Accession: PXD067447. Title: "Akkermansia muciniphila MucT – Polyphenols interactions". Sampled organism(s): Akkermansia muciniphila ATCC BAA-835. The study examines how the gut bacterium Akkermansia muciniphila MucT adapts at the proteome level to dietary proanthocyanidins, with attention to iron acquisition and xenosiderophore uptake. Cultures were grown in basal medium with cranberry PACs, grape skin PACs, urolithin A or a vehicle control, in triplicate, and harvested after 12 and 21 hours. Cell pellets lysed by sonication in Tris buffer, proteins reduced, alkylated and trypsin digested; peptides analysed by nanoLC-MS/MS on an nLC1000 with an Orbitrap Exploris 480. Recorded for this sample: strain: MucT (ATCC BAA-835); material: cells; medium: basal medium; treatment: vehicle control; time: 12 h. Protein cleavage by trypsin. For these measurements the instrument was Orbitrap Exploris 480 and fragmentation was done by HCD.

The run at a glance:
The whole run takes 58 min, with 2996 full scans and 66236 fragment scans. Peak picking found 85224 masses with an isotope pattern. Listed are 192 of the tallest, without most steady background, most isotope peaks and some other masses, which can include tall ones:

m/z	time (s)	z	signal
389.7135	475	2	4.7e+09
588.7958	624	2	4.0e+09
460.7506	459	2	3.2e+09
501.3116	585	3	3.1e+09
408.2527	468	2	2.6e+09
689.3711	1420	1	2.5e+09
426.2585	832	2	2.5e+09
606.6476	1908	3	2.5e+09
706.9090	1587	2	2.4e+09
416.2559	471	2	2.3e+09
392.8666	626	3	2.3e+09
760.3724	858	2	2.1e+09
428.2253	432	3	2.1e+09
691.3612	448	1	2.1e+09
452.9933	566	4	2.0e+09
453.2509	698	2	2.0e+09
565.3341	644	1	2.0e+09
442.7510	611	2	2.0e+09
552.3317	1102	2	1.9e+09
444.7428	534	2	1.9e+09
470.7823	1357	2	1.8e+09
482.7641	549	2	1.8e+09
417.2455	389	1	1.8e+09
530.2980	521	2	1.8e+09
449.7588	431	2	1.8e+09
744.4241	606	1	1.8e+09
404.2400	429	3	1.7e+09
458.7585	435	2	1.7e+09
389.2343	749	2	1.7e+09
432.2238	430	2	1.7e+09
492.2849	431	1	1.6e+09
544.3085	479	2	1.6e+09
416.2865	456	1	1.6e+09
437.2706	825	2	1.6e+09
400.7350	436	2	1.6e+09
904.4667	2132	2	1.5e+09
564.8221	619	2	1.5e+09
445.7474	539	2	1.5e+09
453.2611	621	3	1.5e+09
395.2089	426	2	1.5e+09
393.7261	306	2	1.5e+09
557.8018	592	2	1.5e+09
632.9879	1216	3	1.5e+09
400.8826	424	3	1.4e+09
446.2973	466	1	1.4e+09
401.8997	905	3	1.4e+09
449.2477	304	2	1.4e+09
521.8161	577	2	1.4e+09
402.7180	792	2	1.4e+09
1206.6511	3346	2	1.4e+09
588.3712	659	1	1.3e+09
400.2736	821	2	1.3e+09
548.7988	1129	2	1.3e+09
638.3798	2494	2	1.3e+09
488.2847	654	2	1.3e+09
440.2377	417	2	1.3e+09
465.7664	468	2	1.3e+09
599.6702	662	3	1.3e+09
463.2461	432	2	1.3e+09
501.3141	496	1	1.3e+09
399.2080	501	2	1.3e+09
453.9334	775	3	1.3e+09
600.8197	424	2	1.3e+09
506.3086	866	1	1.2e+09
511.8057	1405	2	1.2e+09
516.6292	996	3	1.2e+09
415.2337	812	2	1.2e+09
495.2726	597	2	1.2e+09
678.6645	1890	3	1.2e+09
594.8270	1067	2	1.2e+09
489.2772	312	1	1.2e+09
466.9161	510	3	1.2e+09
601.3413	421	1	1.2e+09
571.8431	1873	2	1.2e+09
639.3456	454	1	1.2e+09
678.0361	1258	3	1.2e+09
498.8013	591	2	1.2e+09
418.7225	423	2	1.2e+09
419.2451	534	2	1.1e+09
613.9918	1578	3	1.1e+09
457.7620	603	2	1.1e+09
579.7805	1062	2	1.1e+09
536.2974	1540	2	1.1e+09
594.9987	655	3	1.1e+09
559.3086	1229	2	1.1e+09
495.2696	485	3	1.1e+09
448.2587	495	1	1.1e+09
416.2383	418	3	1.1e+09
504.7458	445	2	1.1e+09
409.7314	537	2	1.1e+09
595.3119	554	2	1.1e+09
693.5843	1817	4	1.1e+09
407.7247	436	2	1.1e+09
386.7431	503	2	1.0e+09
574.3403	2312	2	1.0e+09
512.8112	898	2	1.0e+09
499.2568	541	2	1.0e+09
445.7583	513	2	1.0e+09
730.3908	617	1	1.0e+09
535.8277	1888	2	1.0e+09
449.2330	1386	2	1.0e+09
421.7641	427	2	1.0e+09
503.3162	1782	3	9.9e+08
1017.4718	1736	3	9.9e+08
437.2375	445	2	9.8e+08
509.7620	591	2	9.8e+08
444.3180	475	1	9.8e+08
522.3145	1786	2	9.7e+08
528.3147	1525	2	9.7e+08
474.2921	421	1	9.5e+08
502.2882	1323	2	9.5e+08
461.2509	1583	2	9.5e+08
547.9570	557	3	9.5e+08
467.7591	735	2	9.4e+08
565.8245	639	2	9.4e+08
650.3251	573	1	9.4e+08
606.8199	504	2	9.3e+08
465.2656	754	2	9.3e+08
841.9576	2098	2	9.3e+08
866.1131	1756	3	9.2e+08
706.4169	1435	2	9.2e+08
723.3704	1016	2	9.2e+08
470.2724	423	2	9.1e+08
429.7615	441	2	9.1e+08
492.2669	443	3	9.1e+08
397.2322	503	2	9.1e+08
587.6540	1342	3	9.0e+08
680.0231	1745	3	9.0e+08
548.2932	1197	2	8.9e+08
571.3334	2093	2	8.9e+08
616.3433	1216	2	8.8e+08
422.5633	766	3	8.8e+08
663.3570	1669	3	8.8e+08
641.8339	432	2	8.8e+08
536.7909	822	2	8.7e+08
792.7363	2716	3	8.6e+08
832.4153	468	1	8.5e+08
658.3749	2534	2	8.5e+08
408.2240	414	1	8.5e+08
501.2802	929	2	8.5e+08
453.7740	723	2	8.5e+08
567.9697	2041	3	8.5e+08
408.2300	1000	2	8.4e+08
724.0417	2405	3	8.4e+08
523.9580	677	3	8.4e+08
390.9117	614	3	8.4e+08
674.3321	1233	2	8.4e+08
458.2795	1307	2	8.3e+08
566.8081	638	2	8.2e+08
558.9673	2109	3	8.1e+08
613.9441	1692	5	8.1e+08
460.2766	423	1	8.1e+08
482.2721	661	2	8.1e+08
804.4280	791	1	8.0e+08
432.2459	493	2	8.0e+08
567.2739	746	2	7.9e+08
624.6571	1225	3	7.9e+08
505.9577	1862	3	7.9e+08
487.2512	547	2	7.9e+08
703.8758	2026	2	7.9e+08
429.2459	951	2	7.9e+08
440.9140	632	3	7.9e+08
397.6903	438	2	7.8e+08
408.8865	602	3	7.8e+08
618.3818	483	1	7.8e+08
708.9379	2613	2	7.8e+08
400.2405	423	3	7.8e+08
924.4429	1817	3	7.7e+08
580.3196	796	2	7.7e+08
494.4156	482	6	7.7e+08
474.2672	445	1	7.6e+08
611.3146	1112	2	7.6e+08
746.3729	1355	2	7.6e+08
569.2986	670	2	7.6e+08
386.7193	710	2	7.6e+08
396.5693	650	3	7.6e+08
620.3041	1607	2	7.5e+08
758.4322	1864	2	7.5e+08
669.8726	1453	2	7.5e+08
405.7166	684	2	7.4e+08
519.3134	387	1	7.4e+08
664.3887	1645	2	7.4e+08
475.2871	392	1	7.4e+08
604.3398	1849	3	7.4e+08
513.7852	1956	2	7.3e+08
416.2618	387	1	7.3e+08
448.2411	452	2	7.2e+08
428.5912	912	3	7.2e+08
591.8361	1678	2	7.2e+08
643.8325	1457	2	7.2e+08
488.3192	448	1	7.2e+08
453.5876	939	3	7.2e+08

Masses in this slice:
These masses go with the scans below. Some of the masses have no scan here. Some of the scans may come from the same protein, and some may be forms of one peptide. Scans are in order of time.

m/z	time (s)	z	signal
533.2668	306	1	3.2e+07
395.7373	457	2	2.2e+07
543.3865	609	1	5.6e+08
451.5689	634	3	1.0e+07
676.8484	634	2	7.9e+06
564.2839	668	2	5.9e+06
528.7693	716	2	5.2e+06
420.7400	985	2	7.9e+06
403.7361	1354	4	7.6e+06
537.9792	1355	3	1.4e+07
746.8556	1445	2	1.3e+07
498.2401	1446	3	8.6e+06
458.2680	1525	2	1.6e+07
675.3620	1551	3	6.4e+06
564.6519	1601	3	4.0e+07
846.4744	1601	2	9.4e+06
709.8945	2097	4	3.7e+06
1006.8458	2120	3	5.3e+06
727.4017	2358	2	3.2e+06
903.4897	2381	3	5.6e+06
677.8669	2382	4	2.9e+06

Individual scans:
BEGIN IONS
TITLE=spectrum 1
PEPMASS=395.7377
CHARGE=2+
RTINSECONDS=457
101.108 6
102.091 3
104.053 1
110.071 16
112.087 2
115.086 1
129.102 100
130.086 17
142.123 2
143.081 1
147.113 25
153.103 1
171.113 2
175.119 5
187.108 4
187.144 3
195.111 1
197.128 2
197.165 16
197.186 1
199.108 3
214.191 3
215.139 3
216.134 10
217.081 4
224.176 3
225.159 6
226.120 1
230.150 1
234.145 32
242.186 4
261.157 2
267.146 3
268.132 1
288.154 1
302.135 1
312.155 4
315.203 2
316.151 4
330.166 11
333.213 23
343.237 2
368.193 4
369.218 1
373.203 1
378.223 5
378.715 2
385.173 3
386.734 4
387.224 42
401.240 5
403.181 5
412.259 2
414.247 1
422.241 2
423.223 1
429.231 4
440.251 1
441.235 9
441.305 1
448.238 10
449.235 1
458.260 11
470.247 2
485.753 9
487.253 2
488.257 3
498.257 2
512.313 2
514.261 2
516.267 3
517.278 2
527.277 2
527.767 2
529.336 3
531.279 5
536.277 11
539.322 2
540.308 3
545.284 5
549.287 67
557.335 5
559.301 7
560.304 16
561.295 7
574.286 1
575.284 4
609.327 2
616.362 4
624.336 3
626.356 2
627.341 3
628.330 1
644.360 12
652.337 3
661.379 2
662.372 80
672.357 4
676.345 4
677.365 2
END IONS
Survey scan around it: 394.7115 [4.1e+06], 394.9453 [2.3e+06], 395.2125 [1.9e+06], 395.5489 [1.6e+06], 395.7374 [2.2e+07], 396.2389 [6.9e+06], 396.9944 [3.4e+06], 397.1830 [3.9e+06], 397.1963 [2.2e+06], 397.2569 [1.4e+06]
Explained peaks: y1 = 147.11; y2 = 234.15; y3 = 333.21; y4 = 448.24; y5 = 549.29; y6 = 662.37; b2 = 242.19; b3 = 343.24; b4 = 458.26; b6 = 644.36; y1-H2O = 129.10; y1-NH3 = 130.09; y2-H2O = 216.13; y3-H2O = 315.20; y5-H2O = 531.28; b2-H2O = 224.18; b2-NH3 = 225.16; b4-H2O = 440.25; b4-NH3 = 441.24; b5-H2O = 539.32; b6-H2O = 626.36; b6-NH3 = 627.34; a1 = 101.11; a2 = 214.19; a6 = 616.36; precursor-H2O 2+ = 386.73; precursor-NH3 2+ = 387.22; internal VS = 187.11; internal LT-CO = 187.14; internal LT-H2O = 197.13; internal LT = 215.14; internal TD = 217.08; internal DVS = 302.14; internal LTD-H2O = 312.16; internal TDV = 316.15; internal LTD = 330.17; internal TDVS = 403.18; internal LTDV = 429.23
Shortlist:
1) KLTDVSK | 99%

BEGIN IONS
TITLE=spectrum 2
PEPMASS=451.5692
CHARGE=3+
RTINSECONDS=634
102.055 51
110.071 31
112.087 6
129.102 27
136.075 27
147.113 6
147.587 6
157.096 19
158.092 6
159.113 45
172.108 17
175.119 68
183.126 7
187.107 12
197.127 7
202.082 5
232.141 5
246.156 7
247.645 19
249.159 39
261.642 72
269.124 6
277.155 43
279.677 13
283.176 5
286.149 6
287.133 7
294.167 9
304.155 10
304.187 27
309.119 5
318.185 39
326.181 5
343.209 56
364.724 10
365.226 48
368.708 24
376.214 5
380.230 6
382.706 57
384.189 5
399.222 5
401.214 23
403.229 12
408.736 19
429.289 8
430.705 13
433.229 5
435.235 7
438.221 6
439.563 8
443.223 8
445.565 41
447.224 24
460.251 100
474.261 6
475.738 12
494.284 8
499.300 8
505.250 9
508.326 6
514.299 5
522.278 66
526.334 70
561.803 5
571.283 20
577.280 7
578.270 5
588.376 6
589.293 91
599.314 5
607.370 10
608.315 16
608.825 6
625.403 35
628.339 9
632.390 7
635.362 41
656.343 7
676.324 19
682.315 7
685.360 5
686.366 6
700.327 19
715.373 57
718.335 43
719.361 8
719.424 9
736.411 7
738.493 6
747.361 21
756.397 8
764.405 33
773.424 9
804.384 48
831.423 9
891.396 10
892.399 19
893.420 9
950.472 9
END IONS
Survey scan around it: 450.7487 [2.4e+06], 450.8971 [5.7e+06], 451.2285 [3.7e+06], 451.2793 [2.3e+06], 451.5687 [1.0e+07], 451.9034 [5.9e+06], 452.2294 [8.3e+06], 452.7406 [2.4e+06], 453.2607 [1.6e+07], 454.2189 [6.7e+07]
Explained peaks: y1 = 175.12; y3 = 403.23; y4 = 460.25; y5 = 589.29; y6 = 718.34; y7 = 831.42; y10 2+ = 608.32; b2 = 294.17; b2 2+ = 147.59; b4 = 522.28; b4 2+ = 261.64; b5 = 635.36; b5 2+ = 318.19; b6 = 764.41; b6 2+ = 382.71; b7 2+ = 447.22; b8 = 950.47; b8 2+ = 475.74; y1-NH3 = 158.09; y2-H2O = 286.15; y2-NH3 = 287.13; y4-NH3 = 443.22; y5-H2O = 571.28; y6-H2O = 700.33; y10-H2O 2+ = 599.31; b4-NH3 = 505.25; b7-H2O 2+ = 438.22; a4 = 494.28; a5 = 607.37; a6 = 736.41; precursor-H2O 3+ = 445.57; internal GV-CO = 129.10; internal GV = 157.10; E immonium = 102.06; H immonium = 110.07; R-NH3 immonium = 112.09
Shortlist:
1) HRVELEEGVER | 99%

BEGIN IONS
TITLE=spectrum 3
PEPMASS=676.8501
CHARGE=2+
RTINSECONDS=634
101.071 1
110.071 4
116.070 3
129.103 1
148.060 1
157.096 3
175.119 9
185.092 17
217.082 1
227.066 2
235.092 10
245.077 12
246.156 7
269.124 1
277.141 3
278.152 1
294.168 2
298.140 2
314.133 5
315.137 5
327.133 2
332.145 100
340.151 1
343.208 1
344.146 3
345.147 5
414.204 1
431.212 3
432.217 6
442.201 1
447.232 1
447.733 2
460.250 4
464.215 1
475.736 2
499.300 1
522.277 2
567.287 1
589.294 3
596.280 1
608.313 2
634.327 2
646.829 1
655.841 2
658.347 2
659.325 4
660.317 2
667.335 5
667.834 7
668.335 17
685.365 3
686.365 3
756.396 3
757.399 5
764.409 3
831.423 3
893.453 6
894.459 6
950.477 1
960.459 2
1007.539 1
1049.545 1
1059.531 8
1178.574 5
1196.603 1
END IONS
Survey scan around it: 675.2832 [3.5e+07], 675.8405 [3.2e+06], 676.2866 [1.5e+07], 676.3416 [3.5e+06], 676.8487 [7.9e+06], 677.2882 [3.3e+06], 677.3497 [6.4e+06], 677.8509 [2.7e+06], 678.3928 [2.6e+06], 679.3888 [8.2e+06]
The same neutral mass as scan 2, in a different charge state and at about the same time. The peaks in common include that scan's b7 2+, b8, b8 2+, y1, y4, y5, y7 and y10 2+.
Explained peaks: y1 = 175.12; y4 = 460.25; y5 = 589.29; y7 = 831.42; y8 = 960.46; y9 = 1059.53; y10 2+ = 608.31; b2 = 294.17; b4 = 522.28; b6 = 764.41; b7 = 893.45; b7 2+ = 447.23; b8 = 950.48; b8 2+ = 475.74; b9 = 1049.55; b10 = 1178.57; b2-NH3 = 277.14; precursor-H2O 2+ = 667.83; precursor-NH3 2+ = 668.34; H immonium = 110.07; b7 iso1 = 894.46
Shortlist:
1) HRVELEEGVER | 99%

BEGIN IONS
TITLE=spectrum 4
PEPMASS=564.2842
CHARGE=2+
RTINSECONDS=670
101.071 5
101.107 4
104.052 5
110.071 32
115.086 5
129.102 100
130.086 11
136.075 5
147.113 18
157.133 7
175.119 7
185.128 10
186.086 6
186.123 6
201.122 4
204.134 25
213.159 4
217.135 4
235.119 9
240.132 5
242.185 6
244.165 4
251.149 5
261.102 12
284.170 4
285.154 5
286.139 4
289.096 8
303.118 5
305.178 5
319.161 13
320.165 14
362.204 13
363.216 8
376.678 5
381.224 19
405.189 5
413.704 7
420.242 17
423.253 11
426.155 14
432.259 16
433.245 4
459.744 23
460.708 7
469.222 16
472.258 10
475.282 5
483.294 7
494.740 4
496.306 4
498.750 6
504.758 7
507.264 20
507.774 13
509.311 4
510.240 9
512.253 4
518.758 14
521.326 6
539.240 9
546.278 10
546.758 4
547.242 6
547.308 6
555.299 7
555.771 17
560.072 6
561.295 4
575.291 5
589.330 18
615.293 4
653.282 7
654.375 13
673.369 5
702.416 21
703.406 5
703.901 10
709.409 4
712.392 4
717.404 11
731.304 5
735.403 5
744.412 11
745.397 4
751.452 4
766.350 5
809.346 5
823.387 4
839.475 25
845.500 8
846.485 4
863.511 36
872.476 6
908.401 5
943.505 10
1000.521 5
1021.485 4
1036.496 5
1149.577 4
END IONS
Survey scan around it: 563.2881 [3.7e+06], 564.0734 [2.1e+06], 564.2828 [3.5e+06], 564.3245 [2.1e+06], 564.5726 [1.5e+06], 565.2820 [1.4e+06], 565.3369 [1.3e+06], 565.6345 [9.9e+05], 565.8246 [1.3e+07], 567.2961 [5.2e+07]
Explained peaks: y1 = 147.11; y2 = 204.13; y3 = 305.18; y4 = 362.20; y5 = 475.28; y6 = 589.33; y7 = 702.42; y8 = 839.48; y8 2+ = 420.24; y9 2+ = 507.26; b2 = 289.10; b3 = 426.16; b4 = 539.24; b5 = 653.28; b7 = 823.39; y1-H2O = 129.10; y1-NH3 = 130.09; y2-H2O = 186.12; y9-NH3 2+ = 498.75; a2 = 261.10; precursor-NH3 2+ = 555.77; internal NIG = 285.15; K immonium = 101.11; H immonium = 110.07
Shortlist:
1) NC(pam)HINIGTGK | 90%

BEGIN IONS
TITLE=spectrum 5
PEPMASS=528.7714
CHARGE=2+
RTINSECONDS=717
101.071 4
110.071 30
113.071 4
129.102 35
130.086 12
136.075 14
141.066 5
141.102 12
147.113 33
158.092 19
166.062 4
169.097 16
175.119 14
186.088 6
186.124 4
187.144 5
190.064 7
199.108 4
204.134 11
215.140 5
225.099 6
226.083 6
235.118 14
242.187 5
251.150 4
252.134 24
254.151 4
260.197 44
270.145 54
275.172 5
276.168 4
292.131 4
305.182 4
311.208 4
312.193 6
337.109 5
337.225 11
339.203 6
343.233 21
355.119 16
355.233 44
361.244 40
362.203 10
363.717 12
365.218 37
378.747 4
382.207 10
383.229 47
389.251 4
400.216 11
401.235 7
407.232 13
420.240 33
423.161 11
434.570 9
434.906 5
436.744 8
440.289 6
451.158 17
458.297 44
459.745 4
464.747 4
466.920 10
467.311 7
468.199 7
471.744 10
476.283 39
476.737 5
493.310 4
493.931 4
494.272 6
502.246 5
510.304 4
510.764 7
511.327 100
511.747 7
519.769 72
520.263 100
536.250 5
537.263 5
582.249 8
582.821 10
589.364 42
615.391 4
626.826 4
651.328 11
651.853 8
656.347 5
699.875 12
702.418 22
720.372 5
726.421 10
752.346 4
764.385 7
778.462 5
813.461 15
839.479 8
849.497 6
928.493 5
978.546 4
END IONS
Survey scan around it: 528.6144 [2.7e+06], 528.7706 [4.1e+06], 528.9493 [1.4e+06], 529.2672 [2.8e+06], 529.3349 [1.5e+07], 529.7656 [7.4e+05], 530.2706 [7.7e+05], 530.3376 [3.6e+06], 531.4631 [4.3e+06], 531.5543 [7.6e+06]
Relative to scan 4, this peptide measures about 71.03 Da lighter. Shared peaks include scan 4's y1, y2, y3, y4, y7, y8 and y8 2+. Shifted by that mass, divided by the ion's charge: scan 4's b5 to 582.25, b7 to 752.35, y9 2+ to 471.74.
Explained peaks: y1 = 147.11; y2 = 204.13; y3 = 305.18; y4 = 362.20; y7 = 702.42; y8 = 839.48; y8 2+ = 420.24; y9 2+ = 471.74; b3 = 355.12; b4 = 468.20; b5 = 582.25; b7 = 752.35; y1-H2O = 129.10; y1-NH3 = 130.09; y2-H2O = 186.12; b3-H2O = 337.11; a2 = 190.06; precursor-H2O 2+ = 519.77; H immonium = 110.07
Shortlist:
1) NCHINIGTGK | 90%

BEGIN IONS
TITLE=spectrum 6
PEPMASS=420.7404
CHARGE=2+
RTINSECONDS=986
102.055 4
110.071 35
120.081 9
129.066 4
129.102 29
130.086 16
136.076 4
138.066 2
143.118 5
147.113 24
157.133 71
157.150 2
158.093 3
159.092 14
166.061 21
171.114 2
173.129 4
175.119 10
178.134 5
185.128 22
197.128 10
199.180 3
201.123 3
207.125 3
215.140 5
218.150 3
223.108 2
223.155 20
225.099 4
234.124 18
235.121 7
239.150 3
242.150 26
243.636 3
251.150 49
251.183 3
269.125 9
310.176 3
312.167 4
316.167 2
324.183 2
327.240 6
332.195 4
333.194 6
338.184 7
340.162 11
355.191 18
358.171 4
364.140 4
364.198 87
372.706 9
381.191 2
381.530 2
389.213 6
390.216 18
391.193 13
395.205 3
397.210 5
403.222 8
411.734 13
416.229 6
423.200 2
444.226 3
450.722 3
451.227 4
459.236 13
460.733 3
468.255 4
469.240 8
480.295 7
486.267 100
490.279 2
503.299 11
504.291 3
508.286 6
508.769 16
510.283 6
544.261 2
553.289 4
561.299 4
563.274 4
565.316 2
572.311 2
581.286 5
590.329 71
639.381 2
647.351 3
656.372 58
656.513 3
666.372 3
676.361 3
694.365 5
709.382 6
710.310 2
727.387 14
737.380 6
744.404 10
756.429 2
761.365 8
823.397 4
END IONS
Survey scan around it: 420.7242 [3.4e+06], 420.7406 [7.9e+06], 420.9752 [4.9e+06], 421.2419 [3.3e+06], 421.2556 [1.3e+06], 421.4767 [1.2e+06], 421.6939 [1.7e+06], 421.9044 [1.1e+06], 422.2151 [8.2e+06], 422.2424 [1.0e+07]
Explained peaks: y1 = 147.11; y2 = 333.19; y3 = 390.22; y4 = 503.30; y5 = 590.33; y6 = 727.39; y6 2+ = 364.20; b2 = 251.15; b3 = 338.18; b5 = 508.29; b6 = 694.37; y1-H2O = 129.10; y1-NH3 = 130.09; y2-NH3 = 316.17; y4-NH3 = 486.27; y4-NH3 2+ = 243.64; y5-H2O = 572.31; y6-H2O = 709.38; y6-H2O 2+ = 355.19; b5-H2O = 490.28; b6-H2O = 676.36; a2 = 223.16; a5 = 480.30; a6 = 666.37; precursor-H2O 2+ = 411.73; internal LG-CO = 143.12; internal LG = 171.11; internal SL-CO = 173.13; internal SL = 201.12; internal HS = 225.10; internal HSLG = 395.21; internal SLGW = 444.23; H immonium = 110.07; W immonium = 159.09
Shortlist:
1) LHSLGWK | 99%
Another precursor seems to contribute: AIGLPGNAK (2+, m/z 420.75): b2 = 185.13; y2 = 218.15; b3 = 242.15; y3 = 332.20; y4 = 389.21; y7 = 656.37

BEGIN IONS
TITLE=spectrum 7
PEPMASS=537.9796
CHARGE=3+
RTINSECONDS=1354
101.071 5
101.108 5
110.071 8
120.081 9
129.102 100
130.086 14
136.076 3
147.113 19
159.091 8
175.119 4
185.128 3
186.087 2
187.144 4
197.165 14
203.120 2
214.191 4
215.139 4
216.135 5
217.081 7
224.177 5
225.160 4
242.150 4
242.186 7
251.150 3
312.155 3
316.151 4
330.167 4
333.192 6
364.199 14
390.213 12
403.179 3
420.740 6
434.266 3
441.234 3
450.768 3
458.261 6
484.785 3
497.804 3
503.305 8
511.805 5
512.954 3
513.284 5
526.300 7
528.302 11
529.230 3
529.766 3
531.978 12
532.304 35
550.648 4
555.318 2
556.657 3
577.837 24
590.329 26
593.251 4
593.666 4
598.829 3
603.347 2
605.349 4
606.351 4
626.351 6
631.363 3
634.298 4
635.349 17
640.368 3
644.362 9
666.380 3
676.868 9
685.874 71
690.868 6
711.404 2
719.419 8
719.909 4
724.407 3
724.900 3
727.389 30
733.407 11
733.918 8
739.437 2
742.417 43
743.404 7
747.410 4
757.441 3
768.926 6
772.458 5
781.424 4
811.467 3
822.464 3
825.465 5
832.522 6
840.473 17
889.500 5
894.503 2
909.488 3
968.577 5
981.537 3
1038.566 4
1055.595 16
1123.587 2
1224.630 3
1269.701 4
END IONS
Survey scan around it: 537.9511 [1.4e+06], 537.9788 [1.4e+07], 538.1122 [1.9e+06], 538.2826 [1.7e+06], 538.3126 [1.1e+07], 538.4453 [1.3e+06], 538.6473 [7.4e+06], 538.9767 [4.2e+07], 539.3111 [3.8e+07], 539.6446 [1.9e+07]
Relative to scan 6, the neutral mass is about 771.45 Da heavier. The peaks in common include scan 6's y1, y2, y3, y5, y6 and y6 2+.
Explained peaks: y1 = 147.11; y2 = 333.19; y3 = 390.21; y5 = 590.33; y6 = 727.39; y6 2+ = 364.20; y7 = 840.47; y7 2+ = 420.74; y8 = 968.58; y8 2+ = 484.79; y9 = 1055.60; y9 2+ = 528.30; y10 2+ = 577.84; y11 = 1269.70; y11 2+ = 635.35; y12 2+ = 685.87; y13 2+ = 742.42; b2 = 242.19; b4 = 458.26; b6 = 644.36; b7 = 772.46; b9 2+ = 511.81; b10 2+ = 555.32; b12 2+ = 640.37; b13 2+ = 733.41; y1-H2O = 129.10; y1-NH3 = 130.09; y7-H2O = 822.46; y9-NH3 = 1038.57; y12-H2O 2+ = 676.87; b2-H2O = 224.18; b2-NH3 = 225.16; b4-NH3 = 441.23; b6-H2O = 626.35; b8-H2O 2+ = 434.27; b11-NH3 2+ = 603.35; b12-H2O 2+ = 631.36; b13-H2O 2+ = 724.41; b13-NH3 2+ = 724.90; a1 = 101.11; a2 = 214.19; precursor-H2O 3+ = 531.98; precursor-NH3 3+ = 532.30; internal LT-CO = 187.14; internal LT = 215.14; internal SK = 216.14; internal TD = 217.08; internal LH = 251.15; internal LTD-H2O = 312.16; internal TDV = 316.15; internal LTD = 330.17; H immonium = 110.07; W immonium = 159.09
Shortlist:
1) KLTDVSKLHSLGWK | 99%

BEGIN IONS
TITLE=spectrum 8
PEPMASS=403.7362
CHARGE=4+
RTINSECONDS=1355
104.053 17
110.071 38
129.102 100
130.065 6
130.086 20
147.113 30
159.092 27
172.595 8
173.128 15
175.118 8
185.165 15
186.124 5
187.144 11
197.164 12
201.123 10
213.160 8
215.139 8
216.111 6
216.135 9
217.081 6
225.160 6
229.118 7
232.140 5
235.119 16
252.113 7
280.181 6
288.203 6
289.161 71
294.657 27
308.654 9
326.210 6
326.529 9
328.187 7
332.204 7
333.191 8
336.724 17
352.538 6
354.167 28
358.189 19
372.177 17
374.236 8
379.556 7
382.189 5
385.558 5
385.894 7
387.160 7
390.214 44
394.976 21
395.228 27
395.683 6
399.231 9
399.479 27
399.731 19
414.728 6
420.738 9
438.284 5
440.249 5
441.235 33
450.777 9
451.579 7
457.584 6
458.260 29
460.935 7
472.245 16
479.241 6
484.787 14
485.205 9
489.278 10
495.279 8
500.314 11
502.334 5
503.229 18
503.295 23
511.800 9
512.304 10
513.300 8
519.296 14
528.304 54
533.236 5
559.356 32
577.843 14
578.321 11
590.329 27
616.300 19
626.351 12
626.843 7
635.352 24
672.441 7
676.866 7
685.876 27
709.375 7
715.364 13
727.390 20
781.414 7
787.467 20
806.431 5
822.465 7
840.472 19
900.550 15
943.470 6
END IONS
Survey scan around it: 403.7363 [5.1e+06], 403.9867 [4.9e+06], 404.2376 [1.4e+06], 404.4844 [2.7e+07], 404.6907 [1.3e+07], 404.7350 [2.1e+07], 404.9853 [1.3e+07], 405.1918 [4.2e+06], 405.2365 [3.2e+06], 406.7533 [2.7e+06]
The same neutral mass as scan 7, in a different charge state and at about the same time. The peaks in common include that scan's y6, y7, y7 2+, y8 2+, y9 2+, y10 2+, y11 2+ and y12 2+.
Explained peaks: y1 = 147.11; y2 = 333.19; y3 = 390.21; y4 = 503.30; y5 = 590.33; y6 = 727.39; y7 = 840.47; y7 2+ = 420.74; y8 2+ = 484.79; y9 2+ = 528.30; y9 3+ = 352.54; y10 2+ = 577.84; y10 3+ = 385.56; y11 2+ = 635.35; y12 2+ = 685.88; y12 3+ = 457.58; y13 3+ = 495.28; b4 = 458.26; b9 2+ = 511.80; b13 3+ = 489.28; y1-H2O = 129.10; y1-NH3 = 130.09; y6-H2O = 709.38; y7-H2O = 822.47; y9-H2O 2+ = 519.30; y11-NH3 2+ = 626.84; y12-H2O 2+ = 676.87; b2-NH3 = 225.16; b3-NH3 = 326.21; b4-H2O = 440.25; b4-NH3 = 441.24; b6-H2O = 626.35; precursor-H2O 4+ = 399.23; precursor-NH3 4+ = 399.48; internal SL-CO = 173.13; internal LT-CO = 187.14; internal SL = 201.12; internal LT = 215.14; internal SK = 216.14; internal TD = 217.08; H immonium = 110.07; W immonium = 159.09; y10 3+ iso1 = 385.89; precursor-NH3 4+ iso1 = 399.73; b9 2+ iso1 = 512.30
Shortlist:
1) KLTDVSKLHSLGWK | 99%
Another precursor seems to contribute: HPHMIVLDLGKVQK (4+, m/z 404.49): b2 = 235.12; b3 = 372.18; y3 = 374.24; y4 = 502.33; y5 = 559.36; b5 = 616.30; y6 = 672.44; y7 = 787.47; y8 = 900.55

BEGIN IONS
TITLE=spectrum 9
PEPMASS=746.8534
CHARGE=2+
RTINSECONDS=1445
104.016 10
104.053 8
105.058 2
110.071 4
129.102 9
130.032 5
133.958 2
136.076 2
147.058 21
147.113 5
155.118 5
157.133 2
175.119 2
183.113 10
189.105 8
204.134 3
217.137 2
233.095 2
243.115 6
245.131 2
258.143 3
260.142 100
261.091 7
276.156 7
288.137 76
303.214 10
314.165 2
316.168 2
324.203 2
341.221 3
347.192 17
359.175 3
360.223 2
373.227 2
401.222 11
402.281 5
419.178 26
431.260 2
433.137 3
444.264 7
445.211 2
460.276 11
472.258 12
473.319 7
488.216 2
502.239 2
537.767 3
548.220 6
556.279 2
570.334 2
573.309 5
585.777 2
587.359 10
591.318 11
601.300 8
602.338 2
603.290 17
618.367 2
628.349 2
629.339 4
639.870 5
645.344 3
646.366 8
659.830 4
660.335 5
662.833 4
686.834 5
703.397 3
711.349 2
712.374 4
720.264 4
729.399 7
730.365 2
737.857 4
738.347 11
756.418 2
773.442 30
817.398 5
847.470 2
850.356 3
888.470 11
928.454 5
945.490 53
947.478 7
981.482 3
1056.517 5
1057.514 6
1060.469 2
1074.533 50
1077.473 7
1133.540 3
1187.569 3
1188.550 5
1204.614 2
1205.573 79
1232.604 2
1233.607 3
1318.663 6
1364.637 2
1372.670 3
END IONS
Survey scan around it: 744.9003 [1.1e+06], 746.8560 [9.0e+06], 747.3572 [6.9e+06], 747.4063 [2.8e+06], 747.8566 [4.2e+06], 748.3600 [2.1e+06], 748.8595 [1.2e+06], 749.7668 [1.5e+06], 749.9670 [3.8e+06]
Explained peaks: y1 = 147.11; y2 = 303.21; y3 = 402.28; y4 = 473.32; y5 = 587.36; y6 = 773.44; y7 = 888.47; y8 = 945.49; y9 = 1074.53; y9 2+ = 537.77; y10 = 1205.57; y10 2+ = 603.29; y11 = 1318.66; y11 2+ = 659.83; b2 = 288.14; b3 = 419.18; b4 = 548.22; b6 = 720.26; y1-H2O = 129.10; y5-NH3 = 570.33; y6-NH3 = 756.42; y8-NH3 = 928.45; y9-H2O = 1056.52; y9-NH3 = 1057.51; y10-H2O = 1187.57; y10-NH3 = 1188.55; a1 = 147.06; a2 = 260.14; precursor-NH3 2+ = 738.35; internal LM-CO = 217.14; internal ME-CO = 233.10; internal LM = 245.13; internal ME = 261.09; internal MEGD = 433.14; M immonium = 104.05; M immonium iso1 = 105.06; y11 2+ iso1 = 660.34
Shortlist:
1) C(pam)LMEGDWNAVRK | 90%

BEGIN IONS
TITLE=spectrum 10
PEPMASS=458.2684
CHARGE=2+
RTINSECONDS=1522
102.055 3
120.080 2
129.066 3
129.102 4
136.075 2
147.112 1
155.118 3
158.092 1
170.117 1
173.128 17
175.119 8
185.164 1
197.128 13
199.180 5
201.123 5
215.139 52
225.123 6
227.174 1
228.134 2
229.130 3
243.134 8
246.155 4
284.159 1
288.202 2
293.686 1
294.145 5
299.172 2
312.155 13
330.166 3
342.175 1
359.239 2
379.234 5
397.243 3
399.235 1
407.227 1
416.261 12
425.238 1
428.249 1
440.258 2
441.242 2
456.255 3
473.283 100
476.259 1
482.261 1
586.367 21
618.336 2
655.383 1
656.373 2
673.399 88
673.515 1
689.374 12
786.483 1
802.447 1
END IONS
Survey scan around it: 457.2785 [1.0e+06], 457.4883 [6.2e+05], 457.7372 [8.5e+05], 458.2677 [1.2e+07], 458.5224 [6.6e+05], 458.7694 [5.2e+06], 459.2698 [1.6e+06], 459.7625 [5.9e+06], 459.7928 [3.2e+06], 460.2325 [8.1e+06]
Explained peaks: y1 = 175.12; y2 = 246.16; y3 = 359.24; y4 = 416.26; y5 = 473.28; y6 = 586.37; y6 2+ = 293.69; y7 = 673.40; y8 = 786.48; b2 = 243.13; b3 = 330.17; y1-NH3 = 158.09; y2-NH3 = 229.13; y4-NH3 = 399.24; y5-NH3 = 456.26; y7-H2O = 655.38; y7-NH3 = 656.37; b2-H2O = 225.12; b3-H2O = 312.16; b4-H2O = 425.24; b5-H2O = 482.26; a1 = 102.06; a2 = 215.14; internal IS-CO = 173.13; internal IS = 201.12; internal IGG = 228.13; internal GGLA = 299.17
Shortlist:
1) EISIGGLAR | 99%

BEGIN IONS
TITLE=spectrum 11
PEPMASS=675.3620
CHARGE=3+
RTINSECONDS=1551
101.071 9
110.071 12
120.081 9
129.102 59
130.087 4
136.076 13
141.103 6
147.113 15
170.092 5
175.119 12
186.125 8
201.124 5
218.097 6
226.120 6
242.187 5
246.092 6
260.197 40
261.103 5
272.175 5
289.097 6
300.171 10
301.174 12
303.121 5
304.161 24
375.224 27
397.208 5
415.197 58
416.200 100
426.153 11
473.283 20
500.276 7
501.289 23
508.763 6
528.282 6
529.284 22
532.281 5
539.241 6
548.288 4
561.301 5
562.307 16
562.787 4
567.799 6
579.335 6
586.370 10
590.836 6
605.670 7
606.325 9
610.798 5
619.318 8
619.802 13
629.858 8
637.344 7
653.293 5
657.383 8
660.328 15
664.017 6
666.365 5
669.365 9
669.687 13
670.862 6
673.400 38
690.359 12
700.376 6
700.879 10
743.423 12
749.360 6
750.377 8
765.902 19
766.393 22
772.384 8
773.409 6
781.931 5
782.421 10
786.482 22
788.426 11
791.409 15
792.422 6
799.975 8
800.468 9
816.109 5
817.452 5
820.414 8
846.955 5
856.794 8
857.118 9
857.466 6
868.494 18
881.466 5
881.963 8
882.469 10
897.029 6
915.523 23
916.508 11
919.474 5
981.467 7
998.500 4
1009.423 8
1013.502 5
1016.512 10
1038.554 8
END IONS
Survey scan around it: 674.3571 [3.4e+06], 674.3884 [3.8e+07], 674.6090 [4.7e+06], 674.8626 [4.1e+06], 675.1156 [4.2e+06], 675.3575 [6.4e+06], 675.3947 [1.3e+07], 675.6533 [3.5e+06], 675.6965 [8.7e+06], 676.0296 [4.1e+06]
Compared with scan 4, the neutral mass is about 896.51 Da heavier. Shared peaks include that scan's b2, b3, b4 and b5. Moved by the same mass, divided by the ion's charge: scan 4's y8 2+ to 868.49 (y17 2+ here).
Explained peaks: y1 = 175.12; y5 = 473.28; y6 = 586.37; y7 = 673.40; y8 = 786.48; y9 = 915.52; y13 2+ = 629.86; y15 2+ = 743.42; y16 2+ = 799.98; y17 2+ = 868.49; y17 3+ = 579.34; y18 3+ = 637.34; b2 = 289.10; b3 = 426.15; b4 = 539.24; b5 = 653.29; b9 = 981.47; b11 2+ = 619.80; b11-H2O 2+ = 610.80; b17-NH3 2+ = 881.47; a2 = 261.10; precursor-H2O 3+ = 669.37; precursor-NH3 3+ = 669.69; H immonium = 110.07; b17-NH3 2+ iso1 = 881.96; b17-NH3 2+ iso2 = 882.47
Shortlist:
1) NC(pam)HINIGTGKEISIGGLAR | 75%

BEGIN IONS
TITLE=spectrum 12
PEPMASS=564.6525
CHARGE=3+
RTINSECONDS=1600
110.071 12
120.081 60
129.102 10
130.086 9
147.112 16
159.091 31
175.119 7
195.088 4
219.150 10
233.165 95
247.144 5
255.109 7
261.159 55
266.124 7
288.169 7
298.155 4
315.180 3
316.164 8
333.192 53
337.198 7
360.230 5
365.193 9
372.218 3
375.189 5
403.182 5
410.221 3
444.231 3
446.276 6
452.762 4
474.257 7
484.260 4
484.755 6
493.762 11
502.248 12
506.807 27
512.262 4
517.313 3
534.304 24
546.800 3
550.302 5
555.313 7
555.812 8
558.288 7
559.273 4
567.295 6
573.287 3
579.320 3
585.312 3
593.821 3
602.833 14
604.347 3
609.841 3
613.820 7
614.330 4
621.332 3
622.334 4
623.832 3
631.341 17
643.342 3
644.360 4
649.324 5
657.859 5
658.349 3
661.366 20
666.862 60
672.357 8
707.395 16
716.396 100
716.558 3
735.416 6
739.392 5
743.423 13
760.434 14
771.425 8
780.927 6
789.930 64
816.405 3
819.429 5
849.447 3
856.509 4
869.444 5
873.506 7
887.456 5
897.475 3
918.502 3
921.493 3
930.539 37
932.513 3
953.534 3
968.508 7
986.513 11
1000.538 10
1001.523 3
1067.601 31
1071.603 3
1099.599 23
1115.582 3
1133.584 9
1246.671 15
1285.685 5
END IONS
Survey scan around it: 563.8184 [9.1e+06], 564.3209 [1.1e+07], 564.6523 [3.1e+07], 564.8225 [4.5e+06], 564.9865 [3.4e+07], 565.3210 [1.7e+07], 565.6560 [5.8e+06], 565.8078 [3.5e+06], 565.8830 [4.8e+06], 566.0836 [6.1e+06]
Explained peaks: y1 = 147.11; y2 = 333.19; y3 = 446.28; y4 = 517.31; y5 = 604.35; y6 = 661.37; y7 = 760.43; y9 = 930.54; y10 = 1067.60; y10 2+ = 534.30; y11 2+ = 602.83; y12 2+ = 631.34; y13 2+ = 666.86; y14 2+ = 716.40; y15 2+ = 789.93; b2 = 261.16; b3 = 360.23; b8 = 819.43; b8 2+ = 410.22; b9 = 932.51; b13 = 1246.67; b13 2+ = 623.83; y1-H2O = 129.10; y1-NH3 = 130.09; y2-H2O = 315.18; y2-NH3 = 316.16; y12-H2O 2+ = 622.33; y13-H2O 2+ = 657.86; y13-NH3 2+ = 658.35; y14-H2O 2+ = 707.40; y15-H2O 2+ = 780.93; b12-H2O 2+ = 579.32; a2 = 233.17; internal GH = 195.09; internal FV-CO = 219.15; internal FV = 247.14; internal AGH = 266.12; internal VAGH = 365.19; internal AGHH = 403.18; H immonium = 110.07; F immonium = 120.08; W immonium = 159.09
Shortlist:
1) IFVAGHHGLVGSAIWK | 99%

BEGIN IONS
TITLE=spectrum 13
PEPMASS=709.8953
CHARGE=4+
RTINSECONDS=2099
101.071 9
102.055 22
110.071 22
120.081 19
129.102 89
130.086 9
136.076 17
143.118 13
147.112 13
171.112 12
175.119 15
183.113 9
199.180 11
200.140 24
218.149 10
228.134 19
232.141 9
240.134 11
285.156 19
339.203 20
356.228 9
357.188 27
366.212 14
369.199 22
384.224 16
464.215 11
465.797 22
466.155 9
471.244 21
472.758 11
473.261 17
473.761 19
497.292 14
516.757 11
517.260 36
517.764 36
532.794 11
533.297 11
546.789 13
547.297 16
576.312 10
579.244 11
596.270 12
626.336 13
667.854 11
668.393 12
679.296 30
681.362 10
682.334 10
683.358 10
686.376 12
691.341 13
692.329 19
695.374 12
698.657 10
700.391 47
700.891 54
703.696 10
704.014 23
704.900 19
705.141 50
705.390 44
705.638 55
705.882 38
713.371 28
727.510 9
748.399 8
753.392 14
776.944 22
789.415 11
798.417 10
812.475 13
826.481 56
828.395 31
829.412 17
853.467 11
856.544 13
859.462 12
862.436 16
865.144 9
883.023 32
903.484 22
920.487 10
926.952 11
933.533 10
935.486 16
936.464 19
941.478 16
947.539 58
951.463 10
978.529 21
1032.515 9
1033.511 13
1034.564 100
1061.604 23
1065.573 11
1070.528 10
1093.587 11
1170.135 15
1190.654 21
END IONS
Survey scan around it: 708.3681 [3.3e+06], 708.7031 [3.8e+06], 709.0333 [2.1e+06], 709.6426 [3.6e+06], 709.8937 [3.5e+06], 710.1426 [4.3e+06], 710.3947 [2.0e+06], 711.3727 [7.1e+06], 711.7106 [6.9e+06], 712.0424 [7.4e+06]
Explained peaks: y1 = 147.11; y2 = 218.15; y7 = 727.51; y8 = 856.54; y19 3+ = 681.36; y24 3+ = 865.14; y25 3+ = 903.48; b10 2+ = 576.31; b12 2+ = 683.36; b16 2+ = 862.44; b17 2+ = 926.95; b19 3+ = 704.01; y1-H2O = 129.10; y1-NH3 = 130.09; y2-H2O = 200.14; b3-H2O = 339.20; b14-H2O 2+ = 753.39; precursor-H2O 4+ = 705.39; precursor-NH3 4+ = 705.64; Q immonium = 101.07; E immonium = 102.06; precursor-NH3 4+ iso1 = 705.88
Shortlist:
1) KDLNARPVEQVDGTAEEKEILAVLAK | 90%
Another precursor seems to contribute: QVGVPAIVVYMNK (2+, m/z 709.40): b2 = 228.13; b3 = 285.16; b4 = 384.22; y9 = 1034.56; y11 = 1190.65

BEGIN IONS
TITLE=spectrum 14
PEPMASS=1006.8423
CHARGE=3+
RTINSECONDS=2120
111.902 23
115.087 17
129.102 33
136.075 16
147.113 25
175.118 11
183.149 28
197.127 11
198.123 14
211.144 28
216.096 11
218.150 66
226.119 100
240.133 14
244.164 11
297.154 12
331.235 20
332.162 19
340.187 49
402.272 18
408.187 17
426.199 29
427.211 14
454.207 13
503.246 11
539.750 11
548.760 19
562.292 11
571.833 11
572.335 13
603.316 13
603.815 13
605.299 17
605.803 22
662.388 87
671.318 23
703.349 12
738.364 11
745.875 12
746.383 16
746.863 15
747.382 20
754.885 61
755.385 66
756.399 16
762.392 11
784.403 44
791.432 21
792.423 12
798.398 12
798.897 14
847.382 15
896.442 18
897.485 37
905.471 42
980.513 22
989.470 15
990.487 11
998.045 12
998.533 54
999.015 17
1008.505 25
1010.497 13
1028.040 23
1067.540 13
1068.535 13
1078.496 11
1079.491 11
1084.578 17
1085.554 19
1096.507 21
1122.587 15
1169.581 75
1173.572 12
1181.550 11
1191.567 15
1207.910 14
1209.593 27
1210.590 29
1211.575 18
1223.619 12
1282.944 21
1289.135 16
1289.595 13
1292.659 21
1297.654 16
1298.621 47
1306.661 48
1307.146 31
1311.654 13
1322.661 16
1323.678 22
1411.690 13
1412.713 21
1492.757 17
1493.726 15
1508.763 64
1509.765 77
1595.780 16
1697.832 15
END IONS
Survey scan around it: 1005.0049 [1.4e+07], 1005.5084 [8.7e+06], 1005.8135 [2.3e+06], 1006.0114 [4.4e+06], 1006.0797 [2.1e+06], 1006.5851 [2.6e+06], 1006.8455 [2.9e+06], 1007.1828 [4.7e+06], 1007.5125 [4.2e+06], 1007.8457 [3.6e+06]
Explained peaks: y1 = 147.11; y2 = 218.15; y3 = 331.24; y4 = 402.27; y6 = 662.39; y7 = 791.43; y8 = 905.47; y10 = 1169.58; y11 = 1298.62; y12 = 1411.69; y13 = 1508.76; y13 2+ = 754.89; y14 = 1595.78; y14 2+ = 798.40; b4 = 426.20; b10 = 1096.51; b10 2+ = 548.76; b11 = 1209.59; b11 2+ = 605.30; b12 = 1322.66; y1-H2O = 129.10; y13-H2O 2+ = 745.88; y13-NH3 2+ = 746.38; b4-H2O = 408.19; b10-H2O = 1078.50; b10-NH3 = 1079.49; b10-H2O 2+ = 539.75; b11-H2O = 1191.57; b13-H2O 2+ = 703.35; b14-H2O = 1492.76; b14-NH3 = 1493.73; precursor 2+ = 1509.77; internal APQ = 297.15; internal PYA = 332.16; internal PLE = 340.19; internal PLEY = 503.25; internal PMKENA = 671.32; Y immonium = 136.08; b11 2+ iso1 = 605.80; y13 2+ iso1 = 755.39; y14 2+ iso1 = 798.90; b11 iso1 = 1210.59
Shortlist:
1) EAPQPMKENALLTSPLEYTNEPYAIAK | 98%

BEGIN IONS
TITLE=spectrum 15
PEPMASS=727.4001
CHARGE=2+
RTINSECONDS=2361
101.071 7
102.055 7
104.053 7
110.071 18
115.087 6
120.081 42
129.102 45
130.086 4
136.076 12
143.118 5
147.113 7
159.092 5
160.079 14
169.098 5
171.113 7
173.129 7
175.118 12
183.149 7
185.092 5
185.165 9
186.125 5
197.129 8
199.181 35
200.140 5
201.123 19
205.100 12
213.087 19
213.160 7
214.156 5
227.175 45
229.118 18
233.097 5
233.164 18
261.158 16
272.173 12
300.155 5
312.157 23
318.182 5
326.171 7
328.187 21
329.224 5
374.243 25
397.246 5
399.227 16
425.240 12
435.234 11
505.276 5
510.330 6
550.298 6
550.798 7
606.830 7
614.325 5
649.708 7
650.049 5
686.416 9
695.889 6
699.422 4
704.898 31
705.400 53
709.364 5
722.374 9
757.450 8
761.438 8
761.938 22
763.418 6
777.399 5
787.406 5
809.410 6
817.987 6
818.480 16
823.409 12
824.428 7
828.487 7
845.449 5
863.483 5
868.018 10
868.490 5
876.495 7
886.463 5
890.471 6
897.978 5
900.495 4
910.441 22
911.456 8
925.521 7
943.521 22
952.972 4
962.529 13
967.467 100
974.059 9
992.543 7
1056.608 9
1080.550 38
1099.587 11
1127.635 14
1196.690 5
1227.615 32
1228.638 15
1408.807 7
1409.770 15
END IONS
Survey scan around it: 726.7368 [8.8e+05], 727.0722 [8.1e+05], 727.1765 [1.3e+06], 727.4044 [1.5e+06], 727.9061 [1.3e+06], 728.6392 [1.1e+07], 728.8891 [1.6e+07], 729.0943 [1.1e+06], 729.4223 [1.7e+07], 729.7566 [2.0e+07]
Explained peaks: y1 = 175.12; y2 = 272.17; y3 = 435.23; y5 = 722.37; y6 = 823.41; y7 = 910.44; y8 = 967.47; y9 = 1080.55; y10 = 1227.62; b2 = 227.18; b3 = 374.24; a2 = 199.18; internal FLG = 318.18; F immonium = 120.08; Y immonium = 136.08
Shortlist:
1) LLFLGSTC(pam)IYPR | 75%

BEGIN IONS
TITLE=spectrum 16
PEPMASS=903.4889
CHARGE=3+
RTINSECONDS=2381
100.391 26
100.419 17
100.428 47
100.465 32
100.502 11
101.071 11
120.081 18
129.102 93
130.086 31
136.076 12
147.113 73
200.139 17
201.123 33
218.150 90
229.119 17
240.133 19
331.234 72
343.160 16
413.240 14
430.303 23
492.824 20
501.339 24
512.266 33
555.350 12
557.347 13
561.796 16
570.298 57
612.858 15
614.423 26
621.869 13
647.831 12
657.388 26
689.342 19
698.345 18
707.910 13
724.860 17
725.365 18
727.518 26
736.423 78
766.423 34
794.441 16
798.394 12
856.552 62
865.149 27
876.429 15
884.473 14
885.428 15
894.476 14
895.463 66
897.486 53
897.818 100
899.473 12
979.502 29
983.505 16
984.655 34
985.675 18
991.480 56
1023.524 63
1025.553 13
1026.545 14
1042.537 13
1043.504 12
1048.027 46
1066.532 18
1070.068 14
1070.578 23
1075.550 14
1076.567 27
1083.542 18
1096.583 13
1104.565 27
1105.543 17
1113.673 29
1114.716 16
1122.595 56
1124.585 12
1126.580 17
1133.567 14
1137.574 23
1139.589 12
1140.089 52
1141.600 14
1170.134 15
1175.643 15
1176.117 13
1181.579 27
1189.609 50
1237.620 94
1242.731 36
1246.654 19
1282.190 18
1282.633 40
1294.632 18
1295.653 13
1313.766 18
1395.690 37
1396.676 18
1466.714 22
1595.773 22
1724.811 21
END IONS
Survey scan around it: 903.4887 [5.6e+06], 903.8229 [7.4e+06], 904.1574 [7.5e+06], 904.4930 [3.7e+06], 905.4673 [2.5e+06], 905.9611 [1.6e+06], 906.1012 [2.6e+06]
Against scan 13, the neutral mass is about 128.11 Da lighter. The peaks in common include that scan's y1, y2, y7, y8 and y24 3+. Shifted by that mass, divided by the ion's charge: scan 13's b10 2+ to 512.27 (b9 2+ here), b16 2+ to 798.39 (b15 2+ here).
Explained peaks: y1 = 147.11; y2 = 218.15; y3 = 331.23; y4 = 430.30; y5 = 501.34; y6 = 614.42; y7 = 727.52; y8 = 856.55; y9 = 984.66; y9 2+ = 492.82; y10 = 1113.67; y10 2+ = 557.35; y11 = 1242.73; y11 2+ = 621.87; y12 = 1313.77; y12 2+ = 657.39; y13 2+ = 707.91; y14 2+ = 736.42; y20 2+ = 1070.07; y24 3+ = 865.15; b2 = 229.12; b3 = 343.16; b5 = 570.30; b7 = 766.42; b8 = 895.46; b9 = 1023.52; b9 2+ = 512.27; b10 = 1122.60; b10 2+ = 561.80; b11 = 1237.62; b12 = 1294.63; b12 2+ = 647.83; b13 = 1395.69; b13 2+ = 698.35; b14 = 1466.71; b15 = 1595.77; b15 2+ = 798.39; b16 = 1724.81; b18 2+ = 991.48; b19 2+ = 1048.03; b20 2+ = 1104.57; b21 2+ = 1140.09; b22 2+ = 1189.61; y1-H2O = 129.10; y1-NH3 = 130.09; y2-H2O = 200.14; y11-H2O 2+ = 612.86; b13-H2O 2+ = 689.34; b14-H2O 2+ = 724.86; a2 = 201.12; precursor-H2O 3+ = 897.49; precursor-NH3 3+ = 897.82; Q immonium = 101.07; b14-H2O 2+ iso1 = 725.37; y20 2+ iso1 = 1070.58
Shortlist:
1) DLNARPVEQVDGTAEEKEILAVLAK | 99%

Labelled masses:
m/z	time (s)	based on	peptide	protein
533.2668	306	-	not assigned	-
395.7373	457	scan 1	KLTDVSK	fcl
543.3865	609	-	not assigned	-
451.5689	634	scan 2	HRVELEEGVER	fcl
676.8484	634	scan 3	HRVELEEGVER	fcl
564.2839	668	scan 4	NC(pam)HINIGTGK	fcl
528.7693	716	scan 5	NCHINIGTGK	fcl
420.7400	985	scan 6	LHSLGWK	fcl
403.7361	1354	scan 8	KLTDVSKLHSLGWK	fcl
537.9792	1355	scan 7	KLTDVSKLHSLGWK	fcl
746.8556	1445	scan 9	C(pam)LMEGDWNAVRK	fcl
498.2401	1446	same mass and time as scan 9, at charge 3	C(pam)LMEGDWNAVRK	fcl
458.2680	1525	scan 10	EISIGGLAR	fcl
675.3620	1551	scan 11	NC(pam)HINIGTGKEISIGGLAR (uncertain)	fcl, if the peptide is right
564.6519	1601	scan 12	IFVAGHHGLVGSAIWK	fcl
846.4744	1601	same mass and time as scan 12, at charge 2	IFVAGHHGLVGSAIWK	fcl
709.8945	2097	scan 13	KDLNARPVEQVDGTAEEKEILAVLAK	fcl
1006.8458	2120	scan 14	EAPQPMKENALLTSPLEYTNEPYAIAK	fcl
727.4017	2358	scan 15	LLFLGSTC(pam)IYPR (uncertain)	fcl, if the peptide is right
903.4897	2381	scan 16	DLNARPVEQVDGTAEEKEILAVLAK	fcl
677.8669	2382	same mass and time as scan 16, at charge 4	DLNARPVEQVDGTAEEKEILAVLAK	fcl

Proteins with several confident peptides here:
- Scans 1, 2, 3, 4, 5, 6, 7, 8, 9, 10, 12, 13, 14 and 16: 11 peptides of GDP-L-fucose synthase (fcl, B2URI8). These scans cover residues 7-22, 115-141, 194-230, 281-299 and 324-348 of its 362 residues. Scans 11 and 15 may belong here too.